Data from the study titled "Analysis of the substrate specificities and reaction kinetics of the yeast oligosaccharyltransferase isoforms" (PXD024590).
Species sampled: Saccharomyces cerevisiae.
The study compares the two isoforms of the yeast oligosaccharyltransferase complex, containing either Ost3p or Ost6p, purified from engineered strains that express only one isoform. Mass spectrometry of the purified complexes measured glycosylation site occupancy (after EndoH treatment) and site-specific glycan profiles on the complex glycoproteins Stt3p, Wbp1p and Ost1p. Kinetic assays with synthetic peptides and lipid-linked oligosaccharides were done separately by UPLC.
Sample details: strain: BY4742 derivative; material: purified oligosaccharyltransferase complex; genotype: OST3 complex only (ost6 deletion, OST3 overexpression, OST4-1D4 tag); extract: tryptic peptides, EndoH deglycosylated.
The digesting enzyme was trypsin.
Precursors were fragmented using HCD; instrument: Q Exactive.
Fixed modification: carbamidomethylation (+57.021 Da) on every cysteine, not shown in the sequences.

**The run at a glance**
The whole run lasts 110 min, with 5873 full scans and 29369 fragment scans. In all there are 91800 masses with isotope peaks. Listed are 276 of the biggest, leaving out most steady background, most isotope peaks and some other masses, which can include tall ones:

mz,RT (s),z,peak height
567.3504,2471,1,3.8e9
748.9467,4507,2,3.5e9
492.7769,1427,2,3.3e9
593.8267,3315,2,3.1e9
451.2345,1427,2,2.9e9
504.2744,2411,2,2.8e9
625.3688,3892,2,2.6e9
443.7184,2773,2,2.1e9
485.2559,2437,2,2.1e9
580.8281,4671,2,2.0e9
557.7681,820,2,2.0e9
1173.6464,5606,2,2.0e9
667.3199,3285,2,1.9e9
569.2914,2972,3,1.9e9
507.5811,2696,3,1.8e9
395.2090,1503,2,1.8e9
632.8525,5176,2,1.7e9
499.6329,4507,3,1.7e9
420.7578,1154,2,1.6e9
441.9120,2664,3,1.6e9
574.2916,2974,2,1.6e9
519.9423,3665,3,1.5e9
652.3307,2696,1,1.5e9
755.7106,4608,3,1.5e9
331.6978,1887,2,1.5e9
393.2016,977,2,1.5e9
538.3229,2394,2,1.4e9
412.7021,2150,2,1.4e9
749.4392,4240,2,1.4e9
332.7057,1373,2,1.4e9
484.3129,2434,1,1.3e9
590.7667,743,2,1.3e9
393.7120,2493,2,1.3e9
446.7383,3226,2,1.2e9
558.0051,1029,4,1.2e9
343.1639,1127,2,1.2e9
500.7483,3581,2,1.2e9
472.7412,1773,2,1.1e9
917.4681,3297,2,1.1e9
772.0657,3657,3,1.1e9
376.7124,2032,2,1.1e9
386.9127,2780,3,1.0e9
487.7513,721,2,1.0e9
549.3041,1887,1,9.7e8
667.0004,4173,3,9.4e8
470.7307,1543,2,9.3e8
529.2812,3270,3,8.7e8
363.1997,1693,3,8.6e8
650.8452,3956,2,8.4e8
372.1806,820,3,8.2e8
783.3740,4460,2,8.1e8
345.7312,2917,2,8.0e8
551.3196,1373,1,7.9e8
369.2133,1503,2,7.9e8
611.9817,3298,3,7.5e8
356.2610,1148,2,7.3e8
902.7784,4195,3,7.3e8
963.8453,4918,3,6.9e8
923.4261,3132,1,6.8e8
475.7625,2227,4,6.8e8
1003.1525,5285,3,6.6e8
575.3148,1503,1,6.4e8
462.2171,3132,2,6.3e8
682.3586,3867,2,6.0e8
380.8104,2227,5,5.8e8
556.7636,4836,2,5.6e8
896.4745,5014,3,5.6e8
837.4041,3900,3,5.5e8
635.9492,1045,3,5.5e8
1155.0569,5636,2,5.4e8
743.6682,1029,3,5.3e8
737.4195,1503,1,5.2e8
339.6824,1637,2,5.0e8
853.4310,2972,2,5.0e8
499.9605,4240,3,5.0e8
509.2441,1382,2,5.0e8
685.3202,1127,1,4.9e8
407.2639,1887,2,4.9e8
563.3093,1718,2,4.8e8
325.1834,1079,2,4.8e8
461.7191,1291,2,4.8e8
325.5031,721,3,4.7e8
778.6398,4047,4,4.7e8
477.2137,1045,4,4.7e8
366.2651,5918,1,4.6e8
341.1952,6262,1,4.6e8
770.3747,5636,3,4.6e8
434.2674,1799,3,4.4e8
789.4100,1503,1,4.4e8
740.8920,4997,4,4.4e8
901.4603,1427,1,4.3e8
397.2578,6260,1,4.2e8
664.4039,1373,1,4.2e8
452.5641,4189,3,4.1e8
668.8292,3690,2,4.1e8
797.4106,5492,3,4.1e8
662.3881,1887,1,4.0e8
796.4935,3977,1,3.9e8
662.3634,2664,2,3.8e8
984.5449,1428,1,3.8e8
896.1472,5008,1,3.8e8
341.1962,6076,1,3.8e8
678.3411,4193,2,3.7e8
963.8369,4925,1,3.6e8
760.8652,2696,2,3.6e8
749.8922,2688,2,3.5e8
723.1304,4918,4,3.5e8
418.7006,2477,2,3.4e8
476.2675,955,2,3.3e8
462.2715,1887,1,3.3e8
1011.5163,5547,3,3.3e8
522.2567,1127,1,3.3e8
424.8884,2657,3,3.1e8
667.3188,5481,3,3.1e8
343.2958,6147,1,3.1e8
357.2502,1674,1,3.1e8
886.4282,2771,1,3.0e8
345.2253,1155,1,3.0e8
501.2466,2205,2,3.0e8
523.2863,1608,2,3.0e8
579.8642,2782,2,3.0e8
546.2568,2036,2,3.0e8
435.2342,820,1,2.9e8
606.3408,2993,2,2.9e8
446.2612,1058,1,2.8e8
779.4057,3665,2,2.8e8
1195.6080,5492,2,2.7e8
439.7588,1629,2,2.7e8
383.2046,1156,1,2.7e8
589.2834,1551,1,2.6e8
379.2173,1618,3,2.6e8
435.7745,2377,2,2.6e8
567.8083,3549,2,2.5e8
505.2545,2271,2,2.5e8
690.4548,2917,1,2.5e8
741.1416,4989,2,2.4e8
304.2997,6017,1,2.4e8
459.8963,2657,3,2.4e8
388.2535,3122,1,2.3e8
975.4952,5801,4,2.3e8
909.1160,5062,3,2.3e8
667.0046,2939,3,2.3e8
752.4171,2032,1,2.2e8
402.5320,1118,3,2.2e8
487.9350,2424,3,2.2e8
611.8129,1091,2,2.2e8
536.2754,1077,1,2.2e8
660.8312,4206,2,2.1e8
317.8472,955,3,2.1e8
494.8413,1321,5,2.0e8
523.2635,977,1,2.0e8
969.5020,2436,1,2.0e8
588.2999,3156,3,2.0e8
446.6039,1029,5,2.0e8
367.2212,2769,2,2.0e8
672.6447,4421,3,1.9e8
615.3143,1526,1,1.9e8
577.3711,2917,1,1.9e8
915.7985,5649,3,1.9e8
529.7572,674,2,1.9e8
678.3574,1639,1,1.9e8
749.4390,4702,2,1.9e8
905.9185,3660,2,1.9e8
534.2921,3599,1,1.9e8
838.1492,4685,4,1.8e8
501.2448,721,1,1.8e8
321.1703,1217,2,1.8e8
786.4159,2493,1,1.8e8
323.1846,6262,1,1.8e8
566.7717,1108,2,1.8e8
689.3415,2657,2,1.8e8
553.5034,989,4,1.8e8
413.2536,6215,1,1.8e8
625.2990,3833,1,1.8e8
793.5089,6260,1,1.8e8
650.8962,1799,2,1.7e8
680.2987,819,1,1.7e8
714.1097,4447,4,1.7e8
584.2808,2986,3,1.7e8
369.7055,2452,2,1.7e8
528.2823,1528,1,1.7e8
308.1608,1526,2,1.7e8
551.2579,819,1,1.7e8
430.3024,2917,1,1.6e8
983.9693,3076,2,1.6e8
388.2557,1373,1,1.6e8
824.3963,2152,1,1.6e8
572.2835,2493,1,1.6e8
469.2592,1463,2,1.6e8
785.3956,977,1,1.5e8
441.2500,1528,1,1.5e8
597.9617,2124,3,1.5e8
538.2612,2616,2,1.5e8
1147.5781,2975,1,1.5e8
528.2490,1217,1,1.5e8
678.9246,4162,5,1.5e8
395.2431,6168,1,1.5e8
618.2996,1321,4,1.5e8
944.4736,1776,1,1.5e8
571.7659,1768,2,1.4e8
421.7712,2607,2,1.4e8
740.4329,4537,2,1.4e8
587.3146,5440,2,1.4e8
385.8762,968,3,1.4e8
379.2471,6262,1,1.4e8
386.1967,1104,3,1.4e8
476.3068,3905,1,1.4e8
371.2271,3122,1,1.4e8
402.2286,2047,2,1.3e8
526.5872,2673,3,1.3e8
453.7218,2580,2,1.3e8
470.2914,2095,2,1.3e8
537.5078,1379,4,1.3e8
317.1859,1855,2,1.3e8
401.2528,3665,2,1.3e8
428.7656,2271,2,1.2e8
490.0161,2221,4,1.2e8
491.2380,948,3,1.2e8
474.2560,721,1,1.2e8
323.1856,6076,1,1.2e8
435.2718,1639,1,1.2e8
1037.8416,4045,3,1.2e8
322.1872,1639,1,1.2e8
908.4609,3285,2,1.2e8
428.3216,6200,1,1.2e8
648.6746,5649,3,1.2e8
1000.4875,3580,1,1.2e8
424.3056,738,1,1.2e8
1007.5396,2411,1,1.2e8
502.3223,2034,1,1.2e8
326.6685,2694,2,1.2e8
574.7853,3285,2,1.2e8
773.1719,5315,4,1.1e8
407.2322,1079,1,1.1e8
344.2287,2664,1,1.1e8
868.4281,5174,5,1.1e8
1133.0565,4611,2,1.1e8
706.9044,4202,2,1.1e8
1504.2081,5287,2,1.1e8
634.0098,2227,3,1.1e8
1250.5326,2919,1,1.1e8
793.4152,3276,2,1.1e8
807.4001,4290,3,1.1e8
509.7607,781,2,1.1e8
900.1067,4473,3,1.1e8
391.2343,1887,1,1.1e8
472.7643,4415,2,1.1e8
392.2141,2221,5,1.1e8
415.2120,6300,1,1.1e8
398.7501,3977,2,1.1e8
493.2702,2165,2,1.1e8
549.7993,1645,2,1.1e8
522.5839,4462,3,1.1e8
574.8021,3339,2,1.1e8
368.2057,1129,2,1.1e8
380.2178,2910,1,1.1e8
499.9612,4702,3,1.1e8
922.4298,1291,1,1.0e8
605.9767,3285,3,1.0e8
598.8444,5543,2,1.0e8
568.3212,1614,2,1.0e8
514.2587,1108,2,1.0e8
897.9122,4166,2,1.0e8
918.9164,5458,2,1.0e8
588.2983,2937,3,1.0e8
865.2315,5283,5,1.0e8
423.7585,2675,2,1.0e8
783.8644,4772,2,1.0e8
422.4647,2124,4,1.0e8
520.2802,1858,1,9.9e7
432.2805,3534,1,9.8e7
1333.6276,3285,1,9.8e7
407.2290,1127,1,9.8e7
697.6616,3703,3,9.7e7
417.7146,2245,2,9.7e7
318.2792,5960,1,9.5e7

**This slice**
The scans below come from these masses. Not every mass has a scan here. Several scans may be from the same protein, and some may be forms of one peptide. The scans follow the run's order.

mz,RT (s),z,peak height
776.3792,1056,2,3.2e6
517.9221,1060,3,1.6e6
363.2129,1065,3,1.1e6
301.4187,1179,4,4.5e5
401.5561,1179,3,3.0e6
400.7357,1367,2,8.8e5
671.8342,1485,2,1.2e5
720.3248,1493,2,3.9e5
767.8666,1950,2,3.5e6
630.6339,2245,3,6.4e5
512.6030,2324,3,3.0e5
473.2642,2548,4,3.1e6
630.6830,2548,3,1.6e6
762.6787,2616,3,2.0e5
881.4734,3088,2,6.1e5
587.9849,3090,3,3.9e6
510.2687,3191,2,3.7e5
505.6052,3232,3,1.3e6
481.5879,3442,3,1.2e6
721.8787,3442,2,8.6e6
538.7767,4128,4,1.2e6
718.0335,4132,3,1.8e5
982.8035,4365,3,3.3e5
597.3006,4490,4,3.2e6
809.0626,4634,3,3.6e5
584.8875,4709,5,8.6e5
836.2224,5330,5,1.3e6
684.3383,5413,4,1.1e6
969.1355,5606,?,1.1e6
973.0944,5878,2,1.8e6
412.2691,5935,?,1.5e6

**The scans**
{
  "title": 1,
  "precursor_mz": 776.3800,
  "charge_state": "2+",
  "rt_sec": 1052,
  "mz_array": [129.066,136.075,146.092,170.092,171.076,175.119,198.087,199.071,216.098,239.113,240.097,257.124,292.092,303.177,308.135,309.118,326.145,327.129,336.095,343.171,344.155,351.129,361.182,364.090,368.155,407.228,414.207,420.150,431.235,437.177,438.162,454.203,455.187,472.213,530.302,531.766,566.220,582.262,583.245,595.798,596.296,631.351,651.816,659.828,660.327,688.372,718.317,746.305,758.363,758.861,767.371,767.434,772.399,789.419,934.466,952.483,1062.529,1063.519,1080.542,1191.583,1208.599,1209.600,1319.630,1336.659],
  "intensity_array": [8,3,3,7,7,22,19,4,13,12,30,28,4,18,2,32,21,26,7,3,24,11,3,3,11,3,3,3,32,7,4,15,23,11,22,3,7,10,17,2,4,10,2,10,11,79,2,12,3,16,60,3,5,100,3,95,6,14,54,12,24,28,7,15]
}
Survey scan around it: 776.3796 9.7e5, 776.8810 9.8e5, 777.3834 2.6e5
Peptide call: QSQQQYTGTVQQR (confidence 99%)
Identified fragments:
175.119 → y(1)
303.177 → y(2)
431.235 → y(3)
530.302 → y(4)
631.351 → y(5)
688.372 → y(6)
789.419 → y(7)
952.483 → y(8)
1080.542 → y(9)
1208.599 → y(10)
1336.659 → y(11)
216.098 → b(2)
344.155 → b(3)
472.213 → b(4)
414.207 → y(3)-NH3
772.399 → y(7)-NH3
934.466 → y(8)-H2O
1062.529 → y(9)-H2O
1063.519 → y(9)-NH3
531.766 → y(9)-H2O++
1191.583 → y(10)-NH3
595.798 → y(10)-H2O++
1319.630 → y(11)-NH3
659.828 → y(11)-H2O++
198.087 → b(2)-H2O
199.071 → b(2)-NH3
326.145 → b(3)-H2O
327.129 → b(3)-NH3
454.203 → b(4)-H2O
455.187 → b(4)-NH3
582.262 → b(5)-H2O
583.245 → b(5)-NH3
746.305 → b(6)-NH3
767.371 → prec-H2O++
257.124 → int(QQ)
136.075 → imm Y
660.327 → y(11)-H2O++ 13C
1209.600 → y(10) 13C

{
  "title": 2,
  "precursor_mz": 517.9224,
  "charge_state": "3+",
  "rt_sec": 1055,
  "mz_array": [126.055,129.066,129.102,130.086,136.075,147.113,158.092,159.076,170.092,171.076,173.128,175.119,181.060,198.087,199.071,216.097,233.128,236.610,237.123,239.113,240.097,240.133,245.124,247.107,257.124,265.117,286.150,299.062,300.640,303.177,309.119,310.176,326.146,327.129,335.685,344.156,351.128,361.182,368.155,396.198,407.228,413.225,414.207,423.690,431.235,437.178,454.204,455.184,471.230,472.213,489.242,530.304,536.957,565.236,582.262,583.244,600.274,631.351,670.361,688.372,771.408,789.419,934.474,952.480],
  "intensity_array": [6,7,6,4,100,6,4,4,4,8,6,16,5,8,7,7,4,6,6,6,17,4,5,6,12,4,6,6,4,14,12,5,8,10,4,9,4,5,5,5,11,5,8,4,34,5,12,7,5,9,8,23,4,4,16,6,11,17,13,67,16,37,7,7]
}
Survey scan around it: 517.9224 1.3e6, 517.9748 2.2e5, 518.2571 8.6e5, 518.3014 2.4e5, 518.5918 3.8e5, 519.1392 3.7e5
Same neutral mass as scan 1, at another charge and at about the same time. Recurring here: that scan's y(1), y(2), y(3), y(4), y(5), y(6), y(7) and y(8).
Peptide call: QSQQQYTGTVQQR (confidence 99%)
Identified fragments:
175.119 → y(1)
303.177 → y(2)
431.235 → y(3)
530.304 → y(4)
631.351 → y(5)
688.372 → y(6)
789.419 → y(7)
952.480 → y(8)
216.097 → b(2)
344.156 → b(3)
472.213 → b(4)
600.274 → b(5)
158.092 → y(1)-NH3
286.150 → y(2)-NH3
413.225 → y(3)-H2O
414.207 → y(3)-NH3
670.361 → y(6)-H2O
335.685 → y(6)-H2O++
771.408 → y(7)-H2O
934.474 → y(8)-H2O
198.087 → b(2)-H2O
199.071 → b(2)-NH3
326.146 → b(3)-H2O
327.129 → b(3)-NH3
454.204 → b(4)-H2O
455.184 → b(4)-NH3
582.262 → b(5)-H2O
583.244 → b(5)-NH3
159.076 → int(TG)
237.123 → int(YT-CO)
247.107 → int(YT-H2O)
257.124 → int(QQ)
265.117 → int(YT)
136.075 → imm Y

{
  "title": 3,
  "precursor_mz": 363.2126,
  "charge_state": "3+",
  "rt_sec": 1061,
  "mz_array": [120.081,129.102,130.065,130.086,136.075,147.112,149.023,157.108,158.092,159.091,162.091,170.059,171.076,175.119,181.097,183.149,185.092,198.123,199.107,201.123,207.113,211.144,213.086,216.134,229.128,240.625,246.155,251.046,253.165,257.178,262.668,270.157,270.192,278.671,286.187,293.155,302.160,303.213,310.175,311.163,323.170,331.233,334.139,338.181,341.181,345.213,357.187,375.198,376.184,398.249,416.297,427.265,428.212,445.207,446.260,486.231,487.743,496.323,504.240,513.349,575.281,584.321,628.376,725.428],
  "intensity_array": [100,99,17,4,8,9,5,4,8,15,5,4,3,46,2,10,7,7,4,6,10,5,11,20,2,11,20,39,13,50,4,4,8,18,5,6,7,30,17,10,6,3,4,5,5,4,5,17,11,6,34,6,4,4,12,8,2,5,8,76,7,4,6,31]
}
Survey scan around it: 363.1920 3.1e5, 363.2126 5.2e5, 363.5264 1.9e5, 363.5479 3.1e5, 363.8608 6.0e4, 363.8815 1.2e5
Peptide call: FSKPDPLKR (confidence 99%)
Identified fragments:
175.119 → y(1)
303.213 → y(2)
416.297 → y(3)
513.349 → y(4)
257.178 → y(4)++
628.376 → y(5)
725.428 → y(6)
427.265 → y(7)++
575.281 → b(5)
157.108 → y(1)-H2O
158.092 → y(1)-NH3
286.187 → y(2)-NH3
496.323 → y(4)-NH3
207.113 → a(2)
183.149 → int(PL-CO)
185.092 → int(PD-CO)
198.123 → int(SK-H2O)
211.144 → int(PL)
213.086 → int(PD)
216.134 → int(SK)
341.181 → int(KPD)
428.212 → int(SKPD)
120.081 → imm F

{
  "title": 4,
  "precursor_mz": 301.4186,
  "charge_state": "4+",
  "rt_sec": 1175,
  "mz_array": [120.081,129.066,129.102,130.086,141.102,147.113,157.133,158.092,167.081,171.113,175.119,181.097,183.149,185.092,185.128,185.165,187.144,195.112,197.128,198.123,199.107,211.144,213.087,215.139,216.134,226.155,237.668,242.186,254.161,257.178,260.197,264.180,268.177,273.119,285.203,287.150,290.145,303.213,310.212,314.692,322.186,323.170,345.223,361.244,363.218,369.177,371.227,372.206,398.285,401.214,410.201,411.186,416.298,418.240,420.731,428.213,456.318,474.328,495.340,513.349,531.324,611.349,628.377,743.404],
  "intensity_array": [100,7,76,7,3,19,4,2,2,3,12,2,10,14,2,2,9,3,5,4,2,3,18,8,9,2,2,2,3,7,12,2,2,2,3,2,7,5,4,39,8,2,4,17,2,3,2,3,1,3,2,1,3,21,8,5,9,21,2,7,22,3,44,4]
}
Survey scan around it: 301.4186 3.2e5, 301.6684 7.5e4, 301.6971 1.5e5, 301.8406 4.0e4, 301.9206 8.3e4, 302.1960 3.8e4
Against scan 3, this peptide measures about 115.03 Da heavier. Moved by the same mass, divided by the ion's charge: scan 3's y(1) to 290.145 (y(2) here), y(2) to 418.240 (y(3) here), y(3) to 531.324 (y(4) here), y(4) to 628.377 (y(5) here), y(4)++ to 314.692 (y(5)++ here).
Peptide call: FSKPDPLKRD (confidence 99%)
Identified fragments:
290.145 → y(2)
418.240 → y(3)
531.324 → y(4)
628.377 → y(5)
314.692 → y(5)++
743.404 → y(6)
372.206 → y(6)++
420.731 → y(7)++
273.119 → y(2)-NH3
401.214 → y(3)-NH3
611.349 → y(5)-NH3
183.149 → int(PL-CO)
185.092 → int(PD-CO)
198.123 → int(SK-H2O)
211.144 → int(PL)
213.087 → int(PD)
216.134 → int(SK)
226.155 → int(KP)
242.186 → int(LK)
285.203 → int(KR)
398.285 → int(LKR)
428.213 → int(SKPD)
495.340 → int(PLKR)
120.081 → imm F

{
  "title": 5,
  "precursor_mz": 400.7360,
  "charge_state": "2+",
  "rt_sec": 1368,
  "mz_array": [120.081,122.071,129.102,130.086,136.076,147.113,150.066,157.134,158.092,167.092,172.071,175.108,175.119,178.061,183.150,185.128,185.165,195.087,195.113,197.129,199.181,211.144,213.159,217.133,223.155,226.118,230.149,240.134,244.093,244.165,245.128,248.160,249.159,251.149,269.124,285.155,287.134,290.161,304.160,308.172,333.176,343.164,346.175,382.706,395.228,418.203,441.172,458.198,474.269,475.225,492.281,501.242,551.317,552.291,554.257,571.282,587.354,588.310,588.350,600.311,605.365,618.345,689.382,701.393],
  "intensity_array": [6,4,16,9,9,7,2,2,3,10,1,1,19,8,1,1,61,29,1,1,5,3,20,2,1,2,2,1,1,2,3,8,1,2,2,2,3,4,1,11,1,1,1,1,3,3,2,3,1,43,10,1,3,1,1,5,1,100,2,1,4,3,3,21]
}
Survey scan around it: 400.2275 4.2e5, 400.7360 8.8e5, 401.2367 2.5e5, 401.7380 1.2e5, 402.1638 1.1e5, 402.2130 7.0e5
Peptide call: VLLGNER (confidence 99%)
Identified fragments:
175.119 → y(1)
304.160 → y(2)
418.203 → y(3)
475.225 → y(4)
588.310 → y(5)
701.393 → y(6)
213.159 → b(2)
158.092 → y(1)-NH3
287.134 → y(2)-NH3
458.198 → y(4)-NH3
571.282 → y(5)-NH3
185.165 → a(2)
172.071 → int(GN)
244.093 → int(NE)
285.155 → int(LGN)

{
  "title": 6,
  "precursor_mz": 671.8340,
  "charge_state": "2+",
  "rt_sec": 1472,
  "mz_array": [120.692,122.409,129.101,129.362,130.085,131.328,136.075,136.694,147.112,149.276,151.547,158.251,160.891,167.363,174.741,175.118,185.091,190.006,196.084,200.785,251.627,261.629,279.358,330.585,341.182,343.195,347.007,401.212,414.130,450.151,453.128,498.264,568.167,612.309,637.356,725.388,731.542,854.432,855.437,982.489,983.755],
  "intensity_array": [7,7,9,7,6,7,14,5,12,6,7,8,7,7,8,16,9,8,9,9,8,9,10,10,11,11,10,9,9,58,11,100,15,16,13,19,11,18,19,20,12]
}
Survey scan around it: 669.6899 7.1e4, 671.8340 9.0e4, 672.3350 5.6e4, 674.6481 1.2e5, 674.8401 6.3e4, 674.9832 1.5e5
Peptide call: GTTTQEINPPER (confidence 99%)
Identified fragments:
175.118 → y(1)
401.212 → y(3)
498.264 → y(4)
612.309 → y(5)
725.388 → y(6)
854.432 → y(7)
982.489 → y(8)
855.437 → y(7) 13C

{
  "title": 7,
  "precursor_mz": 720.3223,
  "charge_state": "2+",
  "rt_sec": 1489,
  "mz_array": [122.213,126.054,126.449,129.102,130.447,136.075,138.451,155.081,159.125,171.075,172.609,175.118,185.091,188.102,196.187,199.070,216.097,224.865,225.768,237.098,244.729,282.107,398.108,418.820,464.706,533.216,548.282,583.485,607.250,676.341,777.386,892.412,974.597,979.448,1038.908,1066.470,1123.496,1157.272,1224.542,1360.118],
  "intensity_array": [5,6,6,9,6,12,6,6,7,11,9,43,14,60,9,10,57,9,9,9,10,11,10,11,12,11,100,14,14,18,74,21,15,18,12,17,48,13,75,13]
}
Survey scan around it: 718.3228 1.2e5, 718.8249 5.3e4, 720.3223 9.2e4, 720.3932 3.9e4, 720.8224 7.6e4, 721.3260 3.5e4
Peptide call: NTTGSSDTQPFER (confidence 99%)
Identified fragments:
175.118 → y(1)
548.282 → y(4)
676.341 → y(5)
777.386 → y(6)
892.412 → y(7)
979.448 → y(8)
1066.470 → y(9)
1123.496 → y(10)
1224.542 → y(11)
216.097 → b(2)
199.070 → b(2)-NH3
188.102 → a(2)

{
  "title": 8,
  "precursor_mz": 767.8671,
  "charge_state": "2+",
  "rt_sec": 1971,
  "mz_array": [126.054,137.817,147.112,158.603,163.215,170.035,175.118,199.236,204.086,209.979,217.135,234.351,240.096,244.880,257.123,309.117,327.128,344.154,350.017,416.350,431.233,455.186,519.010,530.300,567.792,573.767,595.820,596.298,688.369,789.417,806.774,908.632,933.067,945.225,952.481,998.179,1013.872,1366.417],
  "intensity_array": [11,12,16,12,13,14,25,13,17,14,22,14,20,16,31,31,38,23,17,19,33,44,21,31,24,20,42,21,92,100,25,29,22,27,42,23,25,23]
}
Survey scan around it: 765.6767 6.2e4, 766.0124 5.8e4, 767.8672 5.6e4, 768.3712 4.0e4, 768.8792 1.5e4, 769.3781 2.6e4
Against scan 2, the neutral mass is about 17.03 Da lighter. The peaks in common include that scan's y(1), y(3), y(4), y(6), y(7) and y(8). Moved by the same mass: scan 2's b(3) to 327.128, b(4) to 455.186.
Peptide call: (-17.03)-QSQQQYTGTVQQR (confidence 99%)
Identified fragments:
175.118 → y(1)
431.233 → y(3)
530.300 → y(4)
688.369 → y(6)
789.417 → y(7)
952.481 → y(8)
327.128 → b(3)
455.186 → b(4)
309.117 → b(3)-H2O
257.123 → int(QQ)
344.154 → int(SQQ)

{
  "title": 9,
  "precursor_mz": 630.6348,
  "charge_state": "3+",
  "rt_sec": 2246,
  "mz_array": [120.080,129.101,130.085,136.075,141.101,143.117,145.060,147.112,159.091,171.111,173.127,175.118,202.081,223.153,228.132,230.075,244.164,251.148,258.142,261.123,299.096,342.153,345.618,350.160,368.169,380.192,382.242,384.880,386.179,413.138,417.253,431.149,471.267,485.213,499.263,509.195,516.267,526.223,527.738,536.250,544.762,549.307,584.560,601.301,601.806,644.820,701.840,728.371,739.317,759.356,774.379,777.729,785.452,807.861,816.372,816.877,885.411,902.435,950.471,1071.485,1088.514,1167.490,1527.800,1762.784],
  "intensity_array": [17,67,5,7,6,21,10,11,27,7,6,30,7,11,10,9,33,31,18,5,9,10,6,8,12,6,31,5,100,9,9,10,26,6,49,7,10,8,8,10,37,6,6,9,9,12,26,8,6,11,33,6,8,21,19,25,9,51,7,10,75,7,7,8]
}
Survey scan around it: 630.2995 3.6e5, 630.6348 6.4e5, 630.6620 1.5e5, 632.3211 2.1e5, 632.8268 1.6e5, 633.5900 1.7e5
Peptide call: SGLNDNSIWQNNENKR isolated at M+1 (confidence 99%)
Identified fragments:
175.118 → y(1)
417.253 → y(3)
774.379 → y(6)
902.435 → y(7)
1088.514 → y(8)
544.762 → y(8)++
601.301 → y(9)++
644.820 → y(10)++
701.840 → y(11)++
759.356 → y(12)++
816.372 → y(13)++
145.060 → b(2)
258.142 → b(3)
885.411 → y(7)-NH3
1071.485 → y(8)-NH3
536.250 → y(8)-NH3++
807.861 → y(13)-NH3++
431.149 → int(NDNS)
159.091 → imm W
601.806 → y(9)++ 13C
816.877 → y(13)++ 13C

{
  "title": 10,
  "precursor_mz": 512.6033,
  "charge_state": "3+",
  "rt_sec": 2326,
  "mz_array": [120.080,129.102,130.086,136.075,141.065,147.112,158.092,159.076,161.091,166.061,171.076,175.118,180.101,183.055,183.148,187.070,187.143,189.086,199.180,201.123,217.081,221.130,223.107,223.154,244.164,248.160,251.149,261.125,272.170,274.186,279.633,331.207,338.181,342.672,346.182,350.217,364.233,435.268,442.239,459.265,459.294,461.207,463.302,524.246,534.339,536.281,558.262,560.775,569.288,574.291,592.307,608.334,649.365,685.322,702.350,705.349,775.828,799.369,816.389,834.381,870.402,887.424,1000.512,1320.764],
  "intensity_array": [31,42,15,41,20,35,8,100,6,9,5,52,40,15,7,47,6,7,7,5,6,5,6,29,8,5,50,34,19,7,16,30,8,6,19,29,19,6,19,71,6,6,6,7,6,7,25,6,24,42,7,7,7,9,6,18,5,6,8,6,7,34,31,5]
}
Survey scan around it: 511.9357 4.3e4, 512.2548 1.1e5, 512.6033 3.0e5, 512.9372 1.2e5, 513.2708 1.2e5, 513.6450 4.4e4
Peptide call: DAVIHLANQDQGVR (confidence 99%)
Identified fragments:
175.118 → y(1)
274.186 → y(2)
331.207 → y(3)
459.265 → y(4)
574.291 → y(5)
702.350 → y(6)
816.389 → y(7)
887.424 → y(8)
1000.512 → y(9)
569.288 → y(10)++
187.070 → b(2)
536.281 → b(5)
649.365 → b(6)
158.092 → y(1)-NH3
442.239 → y(4)-NH3
685.322 → y(6)-NH3
342.672 → y(6)-H2O++
799.369 → y(7)-NH3
870.402 → y(8)-NH3
560.775 → y(10)-NH3++
159.076 → a(2)
223.154 → int(IH-CO)
251.149 → int(IH)
350.217 → int(VIH)
364.233 → int(IHL)
435.268 → int(IHLA)
463.302 → int(VIHL)

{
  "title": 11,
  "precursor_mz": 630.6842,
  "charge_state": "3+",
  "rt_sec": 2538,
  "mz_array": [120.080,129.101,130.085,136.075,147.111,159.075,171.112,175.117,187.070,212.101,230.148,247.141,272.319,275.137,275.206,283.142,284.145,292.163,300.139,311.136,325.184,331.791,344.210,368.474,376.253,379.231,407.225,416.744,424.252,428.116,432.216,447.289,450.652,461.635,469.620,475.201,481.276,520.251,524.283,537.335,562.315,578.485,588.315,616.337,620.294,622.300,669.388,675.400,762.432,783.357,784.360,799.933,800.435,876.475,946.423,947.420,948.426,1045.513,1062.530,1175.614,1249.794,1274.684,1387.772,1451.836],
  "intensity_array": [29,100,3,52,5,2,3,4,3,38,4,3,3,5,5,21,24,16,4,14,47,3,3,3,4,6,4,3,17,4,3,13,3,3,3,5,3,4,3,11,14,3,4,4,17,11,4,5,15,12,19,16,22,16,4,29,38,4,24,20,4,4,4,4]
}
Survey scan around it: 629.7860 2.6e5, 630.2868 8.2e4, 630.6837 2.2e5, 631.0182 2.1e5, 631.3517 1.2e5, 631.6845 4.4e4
Peptide call: YKPNLVLGENSLDATKK (confidence 99%)
Identified fragments:
147.111 → y(1)
275.206 → y(2)
376.253 → y(3)
447.289 → y(4)
562.315 → y(5)
675.400 → y(6)
762.432 → y(7)
876.475 → y(8)
1062.530 → y(10)
1175.614 → y(11)
588.315 → y(11)++
1274.684 → y(12)
1387.772 → y(13)
799.933 → y(15)++
292.163 → b(2)
616.337 → b(5)
129.101 → y(1)-H2O
130.085 → y(1)-NH3
1045.513 → y(10)-NH3
275.137 → b(2)-NH3
325.184 → int(PNL)
424.252 → int(PNLV)
537.335 → int(PNLVL)
136.075 → imm Y
800.435 → y(15)++ 13C

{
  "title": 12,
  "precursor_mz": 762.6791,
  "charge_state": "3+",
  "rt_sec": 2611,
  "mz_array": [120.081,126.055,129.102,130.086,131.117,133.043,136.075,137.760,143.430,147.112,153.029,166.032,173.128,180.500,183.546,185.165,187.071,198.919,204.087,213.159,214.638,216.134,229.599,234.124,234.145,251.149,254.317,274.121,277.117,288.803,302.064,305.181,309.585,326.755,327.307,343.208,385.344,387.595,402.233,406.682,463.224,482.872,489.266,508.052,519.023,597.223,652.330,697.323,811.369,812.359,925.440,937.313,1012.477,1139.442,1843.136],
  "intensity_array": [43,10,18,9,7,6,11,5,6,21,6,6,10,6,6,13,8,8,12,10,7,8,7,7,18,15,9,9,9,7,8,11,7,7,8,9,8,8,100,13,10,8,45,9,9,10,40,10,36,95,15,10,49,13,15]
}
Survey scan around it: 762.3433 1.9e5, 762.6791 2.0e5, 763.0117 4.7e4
Peptide call: LHNSASSNFEGESLCYSPASK isolated at M+1 (confidence 99%)
Identified fragments:
147.112 → y(1)
234.145 → y(2)
305.181 → y(3)
402.233 → y(4)
489.266 → y(5)
652.330 → y(6)
812.359 → y(7)
406.682 → y(7)++
925.440 → y(8)
463.224 → y(8)++
1012.477 → y(9)
251.149 → b(2)
697.323 → b(7)
811.369 → b(8)
129.102 → y(1)-H2O
130.086 → y(1)-NH3
216.134 → y(2)-H2O
187.071 → int(EG)
274.121 → int(LC)
277.117 → int(FE)
120.081 → imm F
133.043 → imm C(cam)
136.075 → imm Y

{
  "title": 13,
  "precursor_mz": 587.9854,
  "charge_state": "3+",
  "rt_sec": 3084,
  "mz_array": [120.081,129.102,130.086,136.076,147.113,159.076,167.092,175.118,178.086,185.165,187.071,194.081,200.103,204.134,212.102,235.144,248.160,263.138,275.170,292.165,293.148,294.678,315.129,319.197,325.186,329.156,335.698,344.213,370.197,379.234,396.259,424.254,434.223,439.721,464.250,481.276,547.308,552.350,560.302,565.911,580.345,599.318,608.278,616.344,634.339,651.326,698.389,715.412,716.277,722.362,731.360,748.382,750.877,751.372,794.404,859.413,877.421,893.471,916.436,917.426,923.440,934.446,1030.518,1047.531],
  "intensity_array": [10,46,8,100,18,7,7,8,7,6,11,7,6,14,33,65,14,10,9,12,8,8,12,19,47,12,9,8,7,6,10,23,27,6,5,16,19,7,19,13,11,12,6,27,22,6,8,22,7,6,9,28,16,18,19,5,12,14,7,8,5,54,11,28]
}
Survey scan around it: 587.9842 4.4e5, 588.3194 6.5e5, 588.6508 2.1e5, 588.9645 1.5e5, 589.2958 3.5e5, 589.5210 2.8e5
Against scan 11, this peptide measures about 128.10 Da lighter. Shared peaks include that scan's b(2), b(5) and y(1). Shifted by that mass: that scan's y(3) to 248.160 (y(2) here), y(4) to 319.197 (y(3) here), y(5) to 434.223 (y(4) here), y(6) to 547.308 (y(5) here), y(7) to 634.339 (y(6) here).
Peptide call: YKPNLVLGENSLDATK (confidence 99%)
Identified fragments:
147.113 → y(1)
248.160 → y(2)
319.197 → y(3)
434.223 → y(4)
547.308 → y(5)
634.339 → y(6)
748.382 → y(7)
877.421 → y(8)
934.446 → y(9)
1047.531 → y(10)
292.165 → b(2)
616.344 → b(5)
715.412 → b(6)
129.102 → y(1)-H2O
130.086 → y(1)-NH3
731.360 → y(7)-NH3
859.413 → y(8)-H2O
916.436 → y(9)-H2O
917.426 → y(9)-NH3
599.318 → b(5)-NH3
698.389 → b(6)-NH3
159.076 → int(GE-CO)
187.071 → int(GE)
212.102 → int(PN)
325.186 → int(PNL)
424.254 → int(PNLV)
136.076 → imm Y

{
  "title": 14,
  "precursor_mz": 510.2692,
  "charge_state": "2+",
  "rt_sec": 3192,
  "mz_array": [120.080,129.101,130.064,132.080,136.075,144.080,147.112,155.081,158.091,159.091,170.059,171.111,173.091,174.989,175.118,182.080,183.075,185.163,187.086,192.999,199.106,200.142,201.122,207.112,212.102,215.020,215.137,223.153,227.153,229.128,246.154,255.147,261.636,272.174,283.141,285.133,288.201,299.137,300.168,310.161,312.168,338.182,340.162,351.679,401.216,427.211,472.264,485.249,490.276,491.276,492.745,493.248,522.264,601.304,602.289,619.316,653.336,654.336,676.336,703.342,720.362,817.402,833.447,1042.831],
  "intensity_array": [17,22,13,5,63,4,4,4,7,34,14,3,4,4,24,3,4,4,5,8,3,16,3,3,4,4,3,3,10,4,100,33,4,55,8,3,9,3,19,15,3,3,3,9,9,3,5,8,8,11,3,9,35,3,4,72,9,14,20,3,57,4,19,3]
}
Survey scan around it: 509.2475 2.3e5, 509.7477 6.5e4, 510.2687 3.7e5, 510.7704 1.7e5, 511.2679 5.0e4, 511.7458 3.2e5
Peptide call: WLTPPSYR (confidence 99%)
Identified fragments:
175.118 → y(1)
338.182 → y(2)
522.264 → y(4)
261.636 → y(4)++
619.316 → y(5)
310.161 → y(5)++
720.362 → y(6)
833.447 → y(7)
300.168 → b(2)
401.216 → b(3)
158.091 → y(1)-NH3
601.304 → y(5)-H2O
602.289 → y(5)-NH3
703.342 → y(6)-NH3
351.679 → y(6)-H2O++
272.174 → a(2)
171.111 → int(TP-CO)
199.106 → int(TP)
215.137 → int(LT)
136.075 → imm Y
159.091 → imm W

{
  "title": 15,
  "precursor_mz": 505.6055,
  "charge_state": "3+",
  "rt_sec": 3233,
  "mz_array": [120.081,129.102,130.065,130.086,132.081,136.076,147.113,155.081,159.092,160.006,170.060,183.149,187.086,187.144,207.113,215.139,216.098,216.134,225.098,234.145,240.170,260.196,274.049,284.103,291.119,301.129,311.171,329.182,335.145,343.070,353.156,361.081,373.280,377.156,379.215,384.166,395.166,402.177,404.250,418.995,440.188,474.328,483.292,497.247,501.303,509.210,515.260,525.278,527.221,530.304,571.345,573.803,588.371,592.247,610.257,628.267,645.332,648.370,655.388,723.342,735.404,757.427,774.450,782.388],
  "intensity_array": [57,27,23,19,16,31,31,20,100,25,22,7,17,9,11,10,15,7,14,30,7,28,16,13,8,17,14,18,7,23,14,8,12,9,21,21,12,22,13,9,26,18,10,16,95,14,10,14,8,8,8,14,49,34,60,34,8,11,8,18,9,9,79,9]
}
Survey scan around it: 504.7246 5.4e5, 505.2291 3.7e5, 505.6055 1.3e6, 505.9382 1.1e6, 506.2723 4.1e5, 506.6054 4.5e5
Peptide call: NTHSSTIWNTIIK (confidence 99%)
Identified fragments:
147.113 → y(1)
260.196 → y(2)
373.280 → y(3)
187.144 → y(3)++
474.328 → y(4)
588.371 → y(5)
774.450 → y(6)
216.098 → b(2)
353.156 → b(3)
440.188 → b(4)
527.221 → b(5)
628.267 → b(6)
129.102 → y(1)-H2O
130.086 → y(1)-NH3
571.345 → y(5)-NH3
757.427 → y(6)-NH3
379.215 → y(6)-NH3++
335.145 → b(3)-H2O
509.210 → b(5)-H2O
610.257 → b(6)-H2O
723.342 → b(7)-H2O
215.139 → int(TI)
225.098 → int(HS)
301.129 → int(WN)
311.171 → int(NTI-H2O)
329.182 → int(NTI)
384.166 → int(WNT-H2O)
402.177 → int(WNT)
515.260 → int(TIWN)
159.092 → imm W

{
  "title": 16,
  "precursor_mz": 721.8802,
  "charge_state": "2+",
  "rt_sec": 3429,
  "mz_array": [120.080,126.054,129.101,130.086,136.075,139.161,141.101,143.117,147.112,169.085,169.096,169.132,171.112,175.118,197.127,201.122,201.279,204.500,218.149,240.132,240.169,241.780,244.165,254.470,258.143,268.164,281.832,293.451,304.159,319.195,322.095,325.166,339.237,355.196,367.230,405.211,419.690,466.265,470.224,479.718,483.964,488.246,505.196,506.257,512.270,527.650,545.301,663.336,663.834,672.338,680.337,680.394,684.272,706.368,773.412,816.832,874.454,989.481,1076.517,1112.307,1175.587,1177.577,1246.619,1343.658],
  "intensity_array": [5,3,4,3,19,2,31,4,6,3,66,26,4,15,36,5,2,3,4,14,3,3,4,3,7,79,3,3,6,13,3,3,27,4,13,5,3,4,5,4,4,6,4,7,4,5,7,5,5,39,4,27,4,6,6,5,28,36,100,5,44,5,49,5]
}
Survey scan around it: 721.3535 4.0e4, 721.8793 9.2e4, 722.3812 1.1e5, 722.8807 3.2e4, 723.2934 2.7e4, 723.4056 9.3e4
Peptide call: VPAVSDTVEQLER (confidence 99%)
Identified fragments:
175.118 → y(1)
304.159 → y(2)
545.301 → y(4)
773.412 → y(6)
874.454 → y(7)
989.481 → y(8)
1076.517 → y(9)
1175.587 → y(10)
1246.619 → y(11)
1343.658 → y(12)
672.338 → y(12)++
197.127 → b(2)
268.164 → b(3)
367.230 → b(4)
663.336 → y(12)-H2O++
663.834 → y(12)-NH3++
169.132 → a(2)
240.169 → a(3)
339.237 → a(4)
141.101 → int(PA-CO)
143.117 → int(AV-CO)
169.096 → int(PA)
171.112 → int(AV)
201.122 → int(TV)
240.132 → int(AVS-H2O)
258.143 → int(AVS)
355.196 → int(PAVS)
470.224 → int(PAVSD)

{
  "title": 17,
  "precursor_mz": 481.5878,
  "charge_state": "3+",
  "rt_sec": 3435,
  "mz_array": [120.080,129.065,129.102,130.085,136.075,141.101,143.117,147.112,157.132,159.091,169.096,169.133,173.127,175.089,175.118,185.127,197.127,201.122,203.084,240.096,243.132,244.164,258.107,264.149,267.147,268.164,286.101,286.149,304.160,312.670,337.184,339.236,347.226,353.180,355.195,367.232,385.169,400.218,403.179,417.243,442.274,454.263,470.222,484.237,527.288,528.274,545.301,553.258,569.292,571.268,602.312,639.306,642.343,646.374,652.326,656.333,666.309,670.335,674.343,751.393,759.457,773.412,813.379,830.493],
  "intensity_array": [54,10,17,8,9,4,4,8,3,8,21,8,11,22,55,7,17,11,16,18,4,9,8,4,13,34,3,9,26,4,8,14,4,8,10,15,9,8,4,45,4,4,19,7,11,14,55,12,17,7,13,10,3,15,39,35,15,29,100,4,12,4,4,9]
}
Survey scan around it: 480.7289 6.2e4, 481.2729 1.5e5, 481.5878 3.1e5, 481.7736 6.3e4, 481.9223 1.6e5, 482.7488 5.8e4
The same neutral mass as scan 16, in a different charge state and at about the same time. The peaks in common include that scan's b(2), b(3), b(4), y(1), y(2), y(4) and y(6).
Peptide call: VPAVSDTVEQLER (confidence 98%)
Identified fragments:
175.118 → y(1)
304.160 → y(2)
417.243 → y(3)
545.301 → y(4)
674.343 → y(5)
773.412 → y(6)
197.127 → b(2)
268.164 → b(3)
367.232 → b(4)
454.263 → b(5)
569.292 → b(6)
670.335 → b(7)
286.149 → y(2)-H2O
400.218 → y(3)-NH3
527.288 → y(4)-H2O
528.274 → y(4)-NH3
264.149 → y(4)-H2O++
656.333 → y(5)-H2O
652.326 → b(7)-H2O
751.393 → b(8)-H2O
169.133 → a(2)
339.236 → a(4)
642.343 → a(7)
141.101 → int(PA-CO)
169.096 → int(PA)
173.127 → int(TV-CO)
201.122 → int(TV)
240.096 → int(EQ-H2O)
243.132 → int(LE)
258.107 → int(EQ)
355.195 → int(PAVS)
403.179 → int(VSDT)
470.222 → int(PAVSD)
571.268 → int(PAVSDT)
Apparently also in the isolation window: MALAIDSIK (2+), giving y(1) 147.112, b(2) 203.084, y(3) 347.226, y(6) 646.374, y(7) 759.457, y(8) 830.493

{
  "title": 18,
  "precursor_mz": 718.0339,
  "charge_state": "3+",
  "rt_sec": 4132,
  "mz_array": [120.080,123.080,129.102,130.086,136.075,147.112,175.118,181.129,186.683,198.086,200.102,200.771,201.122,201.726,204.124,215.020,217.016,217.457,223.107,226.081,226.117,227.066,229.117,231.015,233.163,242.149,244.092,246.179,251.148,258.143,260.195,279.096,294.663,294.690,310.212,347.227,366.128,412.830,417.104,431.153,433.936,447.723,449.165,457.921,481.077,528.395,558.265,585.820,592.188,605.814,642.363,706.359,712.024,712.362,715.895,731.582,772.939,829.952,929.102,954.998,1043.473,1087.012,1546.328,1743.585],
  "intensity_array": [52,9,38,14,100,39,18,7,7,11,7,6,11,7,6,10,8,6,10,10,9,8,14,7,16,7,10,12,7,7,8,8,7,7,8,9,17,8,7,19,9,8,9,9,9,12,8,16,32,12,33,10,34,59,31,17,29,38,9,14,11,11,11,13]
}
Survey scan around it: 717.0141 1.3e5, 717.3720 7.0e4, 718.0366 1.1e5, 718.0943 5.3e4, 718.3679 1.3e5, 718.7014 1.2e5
Peptide call: QDSYDLFLGGFRPHTASIK (confidence 90%)
Identified fragments:
147.112 → y(1)
260.195 → y(2)
347.227 → y(3)
585.820 → y(11)++
642.363 → y(12)++
715.895 → y(13)++
829.952 → y(15)++
954.998 → y(17)++
244.092 → b(2)
129.102 → y(1)-H2O
130.086 → y(1)-NH3
201.122 → y(4)-NH3++
226.081 → b(2)-H2O
227.066 → b(2)-NH3
592.188 → b(5)-NH3
712.024 → prec-H2O+++
229.117 → int(DL)
279.096 → int(YD)
366.128 → int(DSY)
120.080 → imm F
136.075 → imm Y
712.362 → prec-H2O+++ 13C

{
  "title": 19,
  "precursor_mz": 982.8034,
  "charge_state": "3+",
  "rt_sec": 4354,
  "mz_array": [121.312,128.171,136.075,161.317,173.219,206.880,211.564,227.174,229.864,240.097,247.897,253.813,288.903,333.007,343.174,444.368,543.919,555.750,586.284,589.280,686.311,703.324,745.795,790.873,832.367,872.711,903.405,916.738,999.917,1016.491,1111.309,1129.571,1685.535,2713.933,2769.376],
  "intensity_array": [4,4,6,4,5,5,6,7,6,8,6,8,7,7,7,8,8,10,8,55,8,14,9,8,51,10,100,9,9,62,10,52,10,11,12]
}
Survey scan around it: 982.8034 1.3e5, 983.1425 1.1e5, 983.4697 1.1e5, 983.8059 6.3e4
Peptide call: GVDKDGNVGNFNETEQILLAENPESEK (confidence 90%)
Identified fragments:
589.280 → y(5)
703.324 → y(6)
832.367 → y(7)
903.405 → y(8)
1016.491 → y(9)
1129.571 → y(10)
686.311 → b(7)
227.174 → int(IL)

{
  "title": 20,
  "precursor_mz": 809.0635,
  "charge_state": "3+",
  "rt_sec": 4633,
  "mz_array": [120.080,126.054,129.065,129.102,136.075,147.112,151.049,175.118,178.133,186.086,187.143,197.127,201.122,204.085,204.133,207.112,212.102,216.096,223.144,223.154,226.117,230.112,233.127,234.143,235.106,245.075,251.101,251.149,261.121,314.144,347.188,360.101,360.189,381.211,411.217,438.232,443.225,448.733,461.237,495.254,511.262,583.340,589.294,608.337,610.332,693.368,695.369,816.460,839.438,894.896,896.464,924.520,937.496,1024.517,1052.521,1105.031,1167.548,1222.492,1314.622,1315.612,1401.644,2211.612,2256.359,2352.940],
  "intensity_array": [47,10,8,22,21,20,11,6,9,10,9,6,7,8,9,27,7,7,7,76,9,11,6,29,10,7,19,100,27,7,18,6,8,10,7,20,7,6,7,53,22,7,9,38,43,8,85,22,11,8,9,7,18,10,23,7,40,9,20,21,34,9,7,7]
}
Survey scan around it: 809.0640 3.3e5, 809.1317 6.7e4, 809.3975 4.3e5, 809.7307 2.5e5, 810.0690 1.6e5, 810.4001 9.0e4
Peptide call: HIPYVTQGQSFDDEISLGGFSK (confidence 99%)
Identified fragments:
147.112 → y(1)
234.143 → y(2)
381.211 → y(3)
438.232 → y(4)
495.254 → y(5)
608.337 → y(6)
695.369 → y(7)
937.496 → y(9)
1052.521 → y(10)
1167.548 → y(11)
1314.622 → y(12)
1401.644 → y(13)
251.149 → b(2)
511.262 → b(4)
610.332 → b(5)
839.438 → b(7)
896.464 → b(8)
448.733 → b(8)++
1024.517 → b(9)
129.102 → y(1)-H2O
693.368 → b(6)-H2O
347.188 → b(6)-H2O++
411.217 → b(7)-H2O++
223.154 → a(2)
186.086 → int(QG)
201.122 → int(VT)
207.112 → int(SF-CO)
212.102 → int(TQ-H2O)
216.096 → int(QS)
230.112 → int(TQ)
233.127 → int(PY-CO)
235.106 → int(SF)
245.075 → int(DE)
261.121 → int(PY)
314.144 → int(QGQ)
360.101 → int(DDE)
360.189 → int(PYV)
461.237 → int(PYVT)
589.294 → int(PYVTQ)
120.080 → imm F
136.075 → imm Y

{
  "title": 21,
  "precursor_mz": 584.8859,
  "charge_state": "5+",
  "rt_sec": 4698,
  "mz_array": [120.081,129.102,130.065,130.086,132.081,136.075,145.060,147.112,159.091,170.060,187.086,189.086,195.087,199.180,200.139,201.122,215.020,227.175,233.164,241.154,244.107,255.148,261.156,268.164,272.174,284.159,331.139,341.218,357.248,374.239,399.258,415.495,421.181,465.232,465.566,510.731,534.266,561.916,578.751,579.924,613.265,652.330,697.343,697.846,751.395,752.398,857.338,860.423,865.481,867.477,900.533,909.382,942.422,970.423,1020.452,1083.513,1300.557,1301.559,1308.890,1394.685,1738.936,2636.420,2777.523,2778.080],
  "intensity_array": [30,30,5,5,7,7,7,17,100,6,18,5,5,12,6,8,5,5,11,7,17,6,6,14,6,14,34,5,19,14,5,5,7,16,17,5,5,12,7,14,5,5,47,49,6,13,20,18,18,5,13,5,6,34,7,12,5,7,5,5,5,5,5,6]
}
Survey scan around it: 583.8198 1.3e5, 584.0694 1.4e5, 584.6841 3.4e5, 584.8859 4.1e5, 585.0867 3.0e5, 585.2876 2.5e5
Peptide call: SGWLFNDHVEDIIPEGHIAHYDLNK isolated at M+1 (confidence 75%); or SGWLFN(+0.98)DHVEDIIPEGHIAHYDLNK (confidence 15%)
Identified fragments for the first candidate:
147.112 → y(1)
261.156 → y(2)
374.239 → y(3)
652.330 → y(5)
860.423 → y(7)
697.343 → y(12)++
465.232 → y(12)+++
145.060 → b(2)
331.139 → b(3)
1300.557 → b(11)
129.102 → y(1)-H2O
130.086 → y(1)-NH3
421.181 → int(PEGH)
534.266 → int(PEGHI)
120.081 → imm F
136.075 → imm Y
159.091 → imm W
465.566 → y(12)+++ 13C
697.846 → y(12)++ 13C
1301.559 → b(11) 13C

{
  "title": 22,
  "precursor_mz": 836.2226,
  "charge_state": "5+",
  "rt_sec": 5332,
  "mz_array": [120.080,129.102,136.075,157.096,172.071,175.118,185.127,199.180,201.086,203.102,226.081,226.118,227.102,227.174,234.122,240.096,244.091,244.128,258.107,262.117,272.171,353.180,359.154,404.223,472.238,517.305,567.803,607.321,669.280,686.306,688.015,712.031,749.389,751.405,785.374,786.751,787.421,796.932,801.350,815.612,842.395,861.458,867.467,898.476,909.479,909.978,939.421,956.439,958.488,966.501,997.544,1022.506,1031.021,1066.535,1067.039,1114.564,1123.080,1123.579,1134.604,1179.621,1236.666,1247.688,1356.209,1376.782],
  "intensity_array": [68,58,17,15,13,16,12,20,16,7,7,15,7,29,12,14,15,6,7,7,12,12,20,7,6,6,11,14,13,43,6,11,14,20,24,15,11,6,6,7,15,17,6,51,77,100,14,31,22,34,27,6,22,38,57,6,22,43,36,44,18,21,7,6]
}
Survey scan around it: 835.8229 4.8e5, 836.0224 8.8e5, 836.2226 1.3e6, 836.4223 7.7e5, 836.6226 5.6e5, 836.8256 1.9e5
Peptide call: GVDKDGNVGNFNETEQILLAENPESEKIHVFSFLQTR isolated at M+2 (confidence 95%)
Identified fragments:
175.118 → y(1)
404.223 → y(3)
517.305 → y(4)
751.405 → y(6)
898.476 → y(7)
997.544 → y(8)
1134.604 → y(9)
567.803 → y(9)++
1247.688 → y(10)
909.479 → y(15)++
966.501 → y(16)++
1031.021 → y(17)++
1066.535 → y(18)++
1123.080 → y(19)++
1179.621 → y(20)++
786.751 → y(20)+++
157.096 → b(2)
686.306 → b(7)
785.374 → b(8)
842.395 → b(9)
956.439 → b(10)
1022.506 → b(19)++
787.421 → y(13)-H2O++
1114.564 → y(19)-NH3++
1356.209 → y(23)-NH3++
669.280 → b(7)-NH3
939.421 → b(10)-NH3
129.102 → a(2)
244.128 → a(3)
172.071 → int(GN)
185.127 → int(LA)
199.180 → int(IL-CO)
201.086 → int(AE)
226.081 → int(NE-H2O)
227.102 → int(PE)
227.174 → int(IL)
234.122 → int(NF-CO)
240.096 → int(EQ-H2O)
244.091 → int(NE)
258.107 → int(EQ)
262.117 → int(NF)
359.154 → int(DKD)
472.238 → int(TEQI)
120.080 → imm F
909.978 → y(15)++ 13C
1067.039 → y(18)++ 13C
1123.579 → y(19)++ 13C

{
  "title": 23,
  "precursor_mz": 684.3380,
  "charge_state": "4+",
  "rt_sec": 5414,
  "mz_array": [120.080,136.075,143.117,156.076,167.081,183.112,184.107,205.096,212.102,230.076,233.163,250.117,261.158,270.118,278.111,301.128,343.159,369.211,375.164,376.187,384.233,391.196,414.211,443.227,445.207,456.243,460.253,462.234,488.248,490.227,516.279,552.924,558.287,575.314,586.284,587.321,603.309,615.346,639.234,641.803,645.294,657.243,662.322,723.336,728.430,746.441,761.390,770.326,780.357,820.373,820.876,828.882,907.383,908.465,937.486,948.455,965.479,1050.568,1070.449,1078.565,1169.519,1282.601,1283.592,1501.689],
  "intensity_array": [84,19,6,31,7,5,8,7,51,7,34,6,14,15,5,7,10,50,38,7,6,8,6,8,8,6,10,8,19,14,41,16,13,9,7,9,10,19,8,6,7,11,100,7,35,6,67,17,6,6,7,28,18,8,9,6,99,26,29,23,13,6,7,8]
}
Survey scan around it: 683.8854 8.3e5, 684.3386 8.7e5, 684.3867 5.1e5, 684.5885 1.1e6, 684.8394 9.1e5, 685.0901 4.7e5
Peptide call: RLNYDVFGLPNYLVYHIEEENH (confidence 99%)
Identified fragments:
156.076 → y(1)
270.118 → y(2)
657.243 → y(5)
770.326 → y(6)
907.383 → y(7)
1070.449 → y(8)
1169.519 → y(9)
1282.601 → y(10)
641.803 → y(10)++
723.336 → y(11)++
780.357 → y(12)++
828.882 → y(13)++
552.924 → y(13)+++
384.233 → b(3)
662.322 → b(5)
761.390 → b(6)
908.465 → b(7)
965.479 → b(8)
1078.565 → b(9)
639.234 → y(5)-H2O
820.373 → y(13)-NH3++
184.107 → b(3)-NH3++
645.294 → b(5)-NH3
948.455 → b(8)-NH3
937.486 → a(8)
1050.568 → a(9)
205.096 → int(FG)
212.102 → int(PN)
250.117 → int(NY-CO)
278.111 → int(NY)
301.128 → int(YH)
375.164 → int(PNY)
391.196 → int(LNY)
414.211 → int(YHI)
488.248 → int(LPNY)
120.080 → imm F
136.075 → imm Y
820.876 → y(13)-NH3++ 13C

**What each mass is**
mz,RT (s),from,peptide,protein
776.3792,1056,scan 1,QSQQQYTGTVQQR,RCR1
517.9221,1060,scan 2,QSQQQYTGTVQQR,RCR1
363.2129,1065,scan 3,FSKPDPLKR,SAC1
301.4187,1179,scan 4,FSKPDPLKRD,SAC1
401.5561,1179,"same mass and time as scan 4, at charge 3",FSKPDPLKRD,SAC1
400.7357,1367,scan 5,VLLGNER,SPT23
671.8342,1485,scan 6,GTTTQEINPPER,RCR1
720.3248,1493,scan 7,NTTGSSDTQPFER,SPT23
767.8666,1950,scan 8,(-17.03)-QSQQQYTGTVQQR,RCR1
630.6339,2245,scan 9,SGLNDNSIWQNNENKR isolated at M+1,SPT23
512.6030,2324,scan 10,DAVIHLANQDQGVR,SAC1
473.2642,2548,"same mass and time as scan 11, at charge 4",YKPNLVLGENSLDATKK,SAC1
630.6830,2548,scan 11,YKPNLVLGENSLDATKK,SAC1
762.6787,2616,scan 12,LHNSASSNFEGESLCYSPASK isolated at M+1,STE3
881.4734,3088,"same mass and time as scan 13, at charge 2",YKPNLVLGENSLDATK,SAC1
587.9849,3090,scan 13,YKPNLVLGENSLDATK,SAC1
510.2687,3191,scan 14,WLTPPSYR,RCR1
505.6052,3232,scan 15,NTHSSTIWNTIIK,STE3
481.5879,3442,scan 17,VPAVSDTVEQLER,RCR1
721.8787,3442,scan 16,VPAVSDTVEQLER,RCR1
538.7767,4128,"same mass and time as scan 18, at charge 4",QDSYDLFLGGFRPHTASIK,SAC1
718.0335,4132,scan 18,QDSYDLFLGGFRPHTASIK,SAC1
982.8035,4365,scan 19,GVDKDGNVGNFNETEQILLAENPESEK,SAC1
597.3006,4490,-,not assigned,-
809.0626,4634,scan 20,HIPYVTQGQSFDDEISLGGFSK,STE3
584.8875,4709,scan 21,SGWLFNDHVEDIIPEGHIAHYDLNK isolated at M+1 (uncertain),MNN9
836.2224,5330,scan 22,GVDKDGNVGNFNETEQILLAENPESEKIHVFSFLQTR isolated at M+2,SAC1
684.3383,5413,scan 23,RLNYDVFGLPNYLVYHIEEENH,MNN9
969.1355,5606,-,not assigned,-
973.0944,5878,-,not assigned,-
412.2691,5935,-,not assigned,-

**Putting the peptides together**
- Scans 1, 2, 6, 8, 14, 16 and 17: 4 peptides of Protein RCR1 (RCR1, P38212). These scans cover residues 79-99, 179-191 and 195-206 of its 213 residues.
- Scans 3, 4, 10, 11, 13, 18, 19 and 22: 8 peptides of Phosphatidylinositol-3-phosphatase SAC1 (SAC1, P32368). These scans cover residues 26-39, 220-256, 271-287, 495-513 and 614-623 of its 623 residues.
- Scans 5, 7 and 9: 3 peptides of Protein SPT23 (SPT23, P35210). These scans cover residues 226-241, 812-824 and 1052-1058 of its 1082 residues.
- Scans 12, 15 and 20: 3 peptides of Pheromone a factor receptor (STE3, P06783). These scans cover residues 243-255, 403-424 and 433-453 of its 470 residues.
- Scans 21 and 23: 2 peptides of Mannan polymerase complexes subunit MNN9 (MNN9, P39107). These scans cover residues 79-103 and 374-395 of its 395 residues.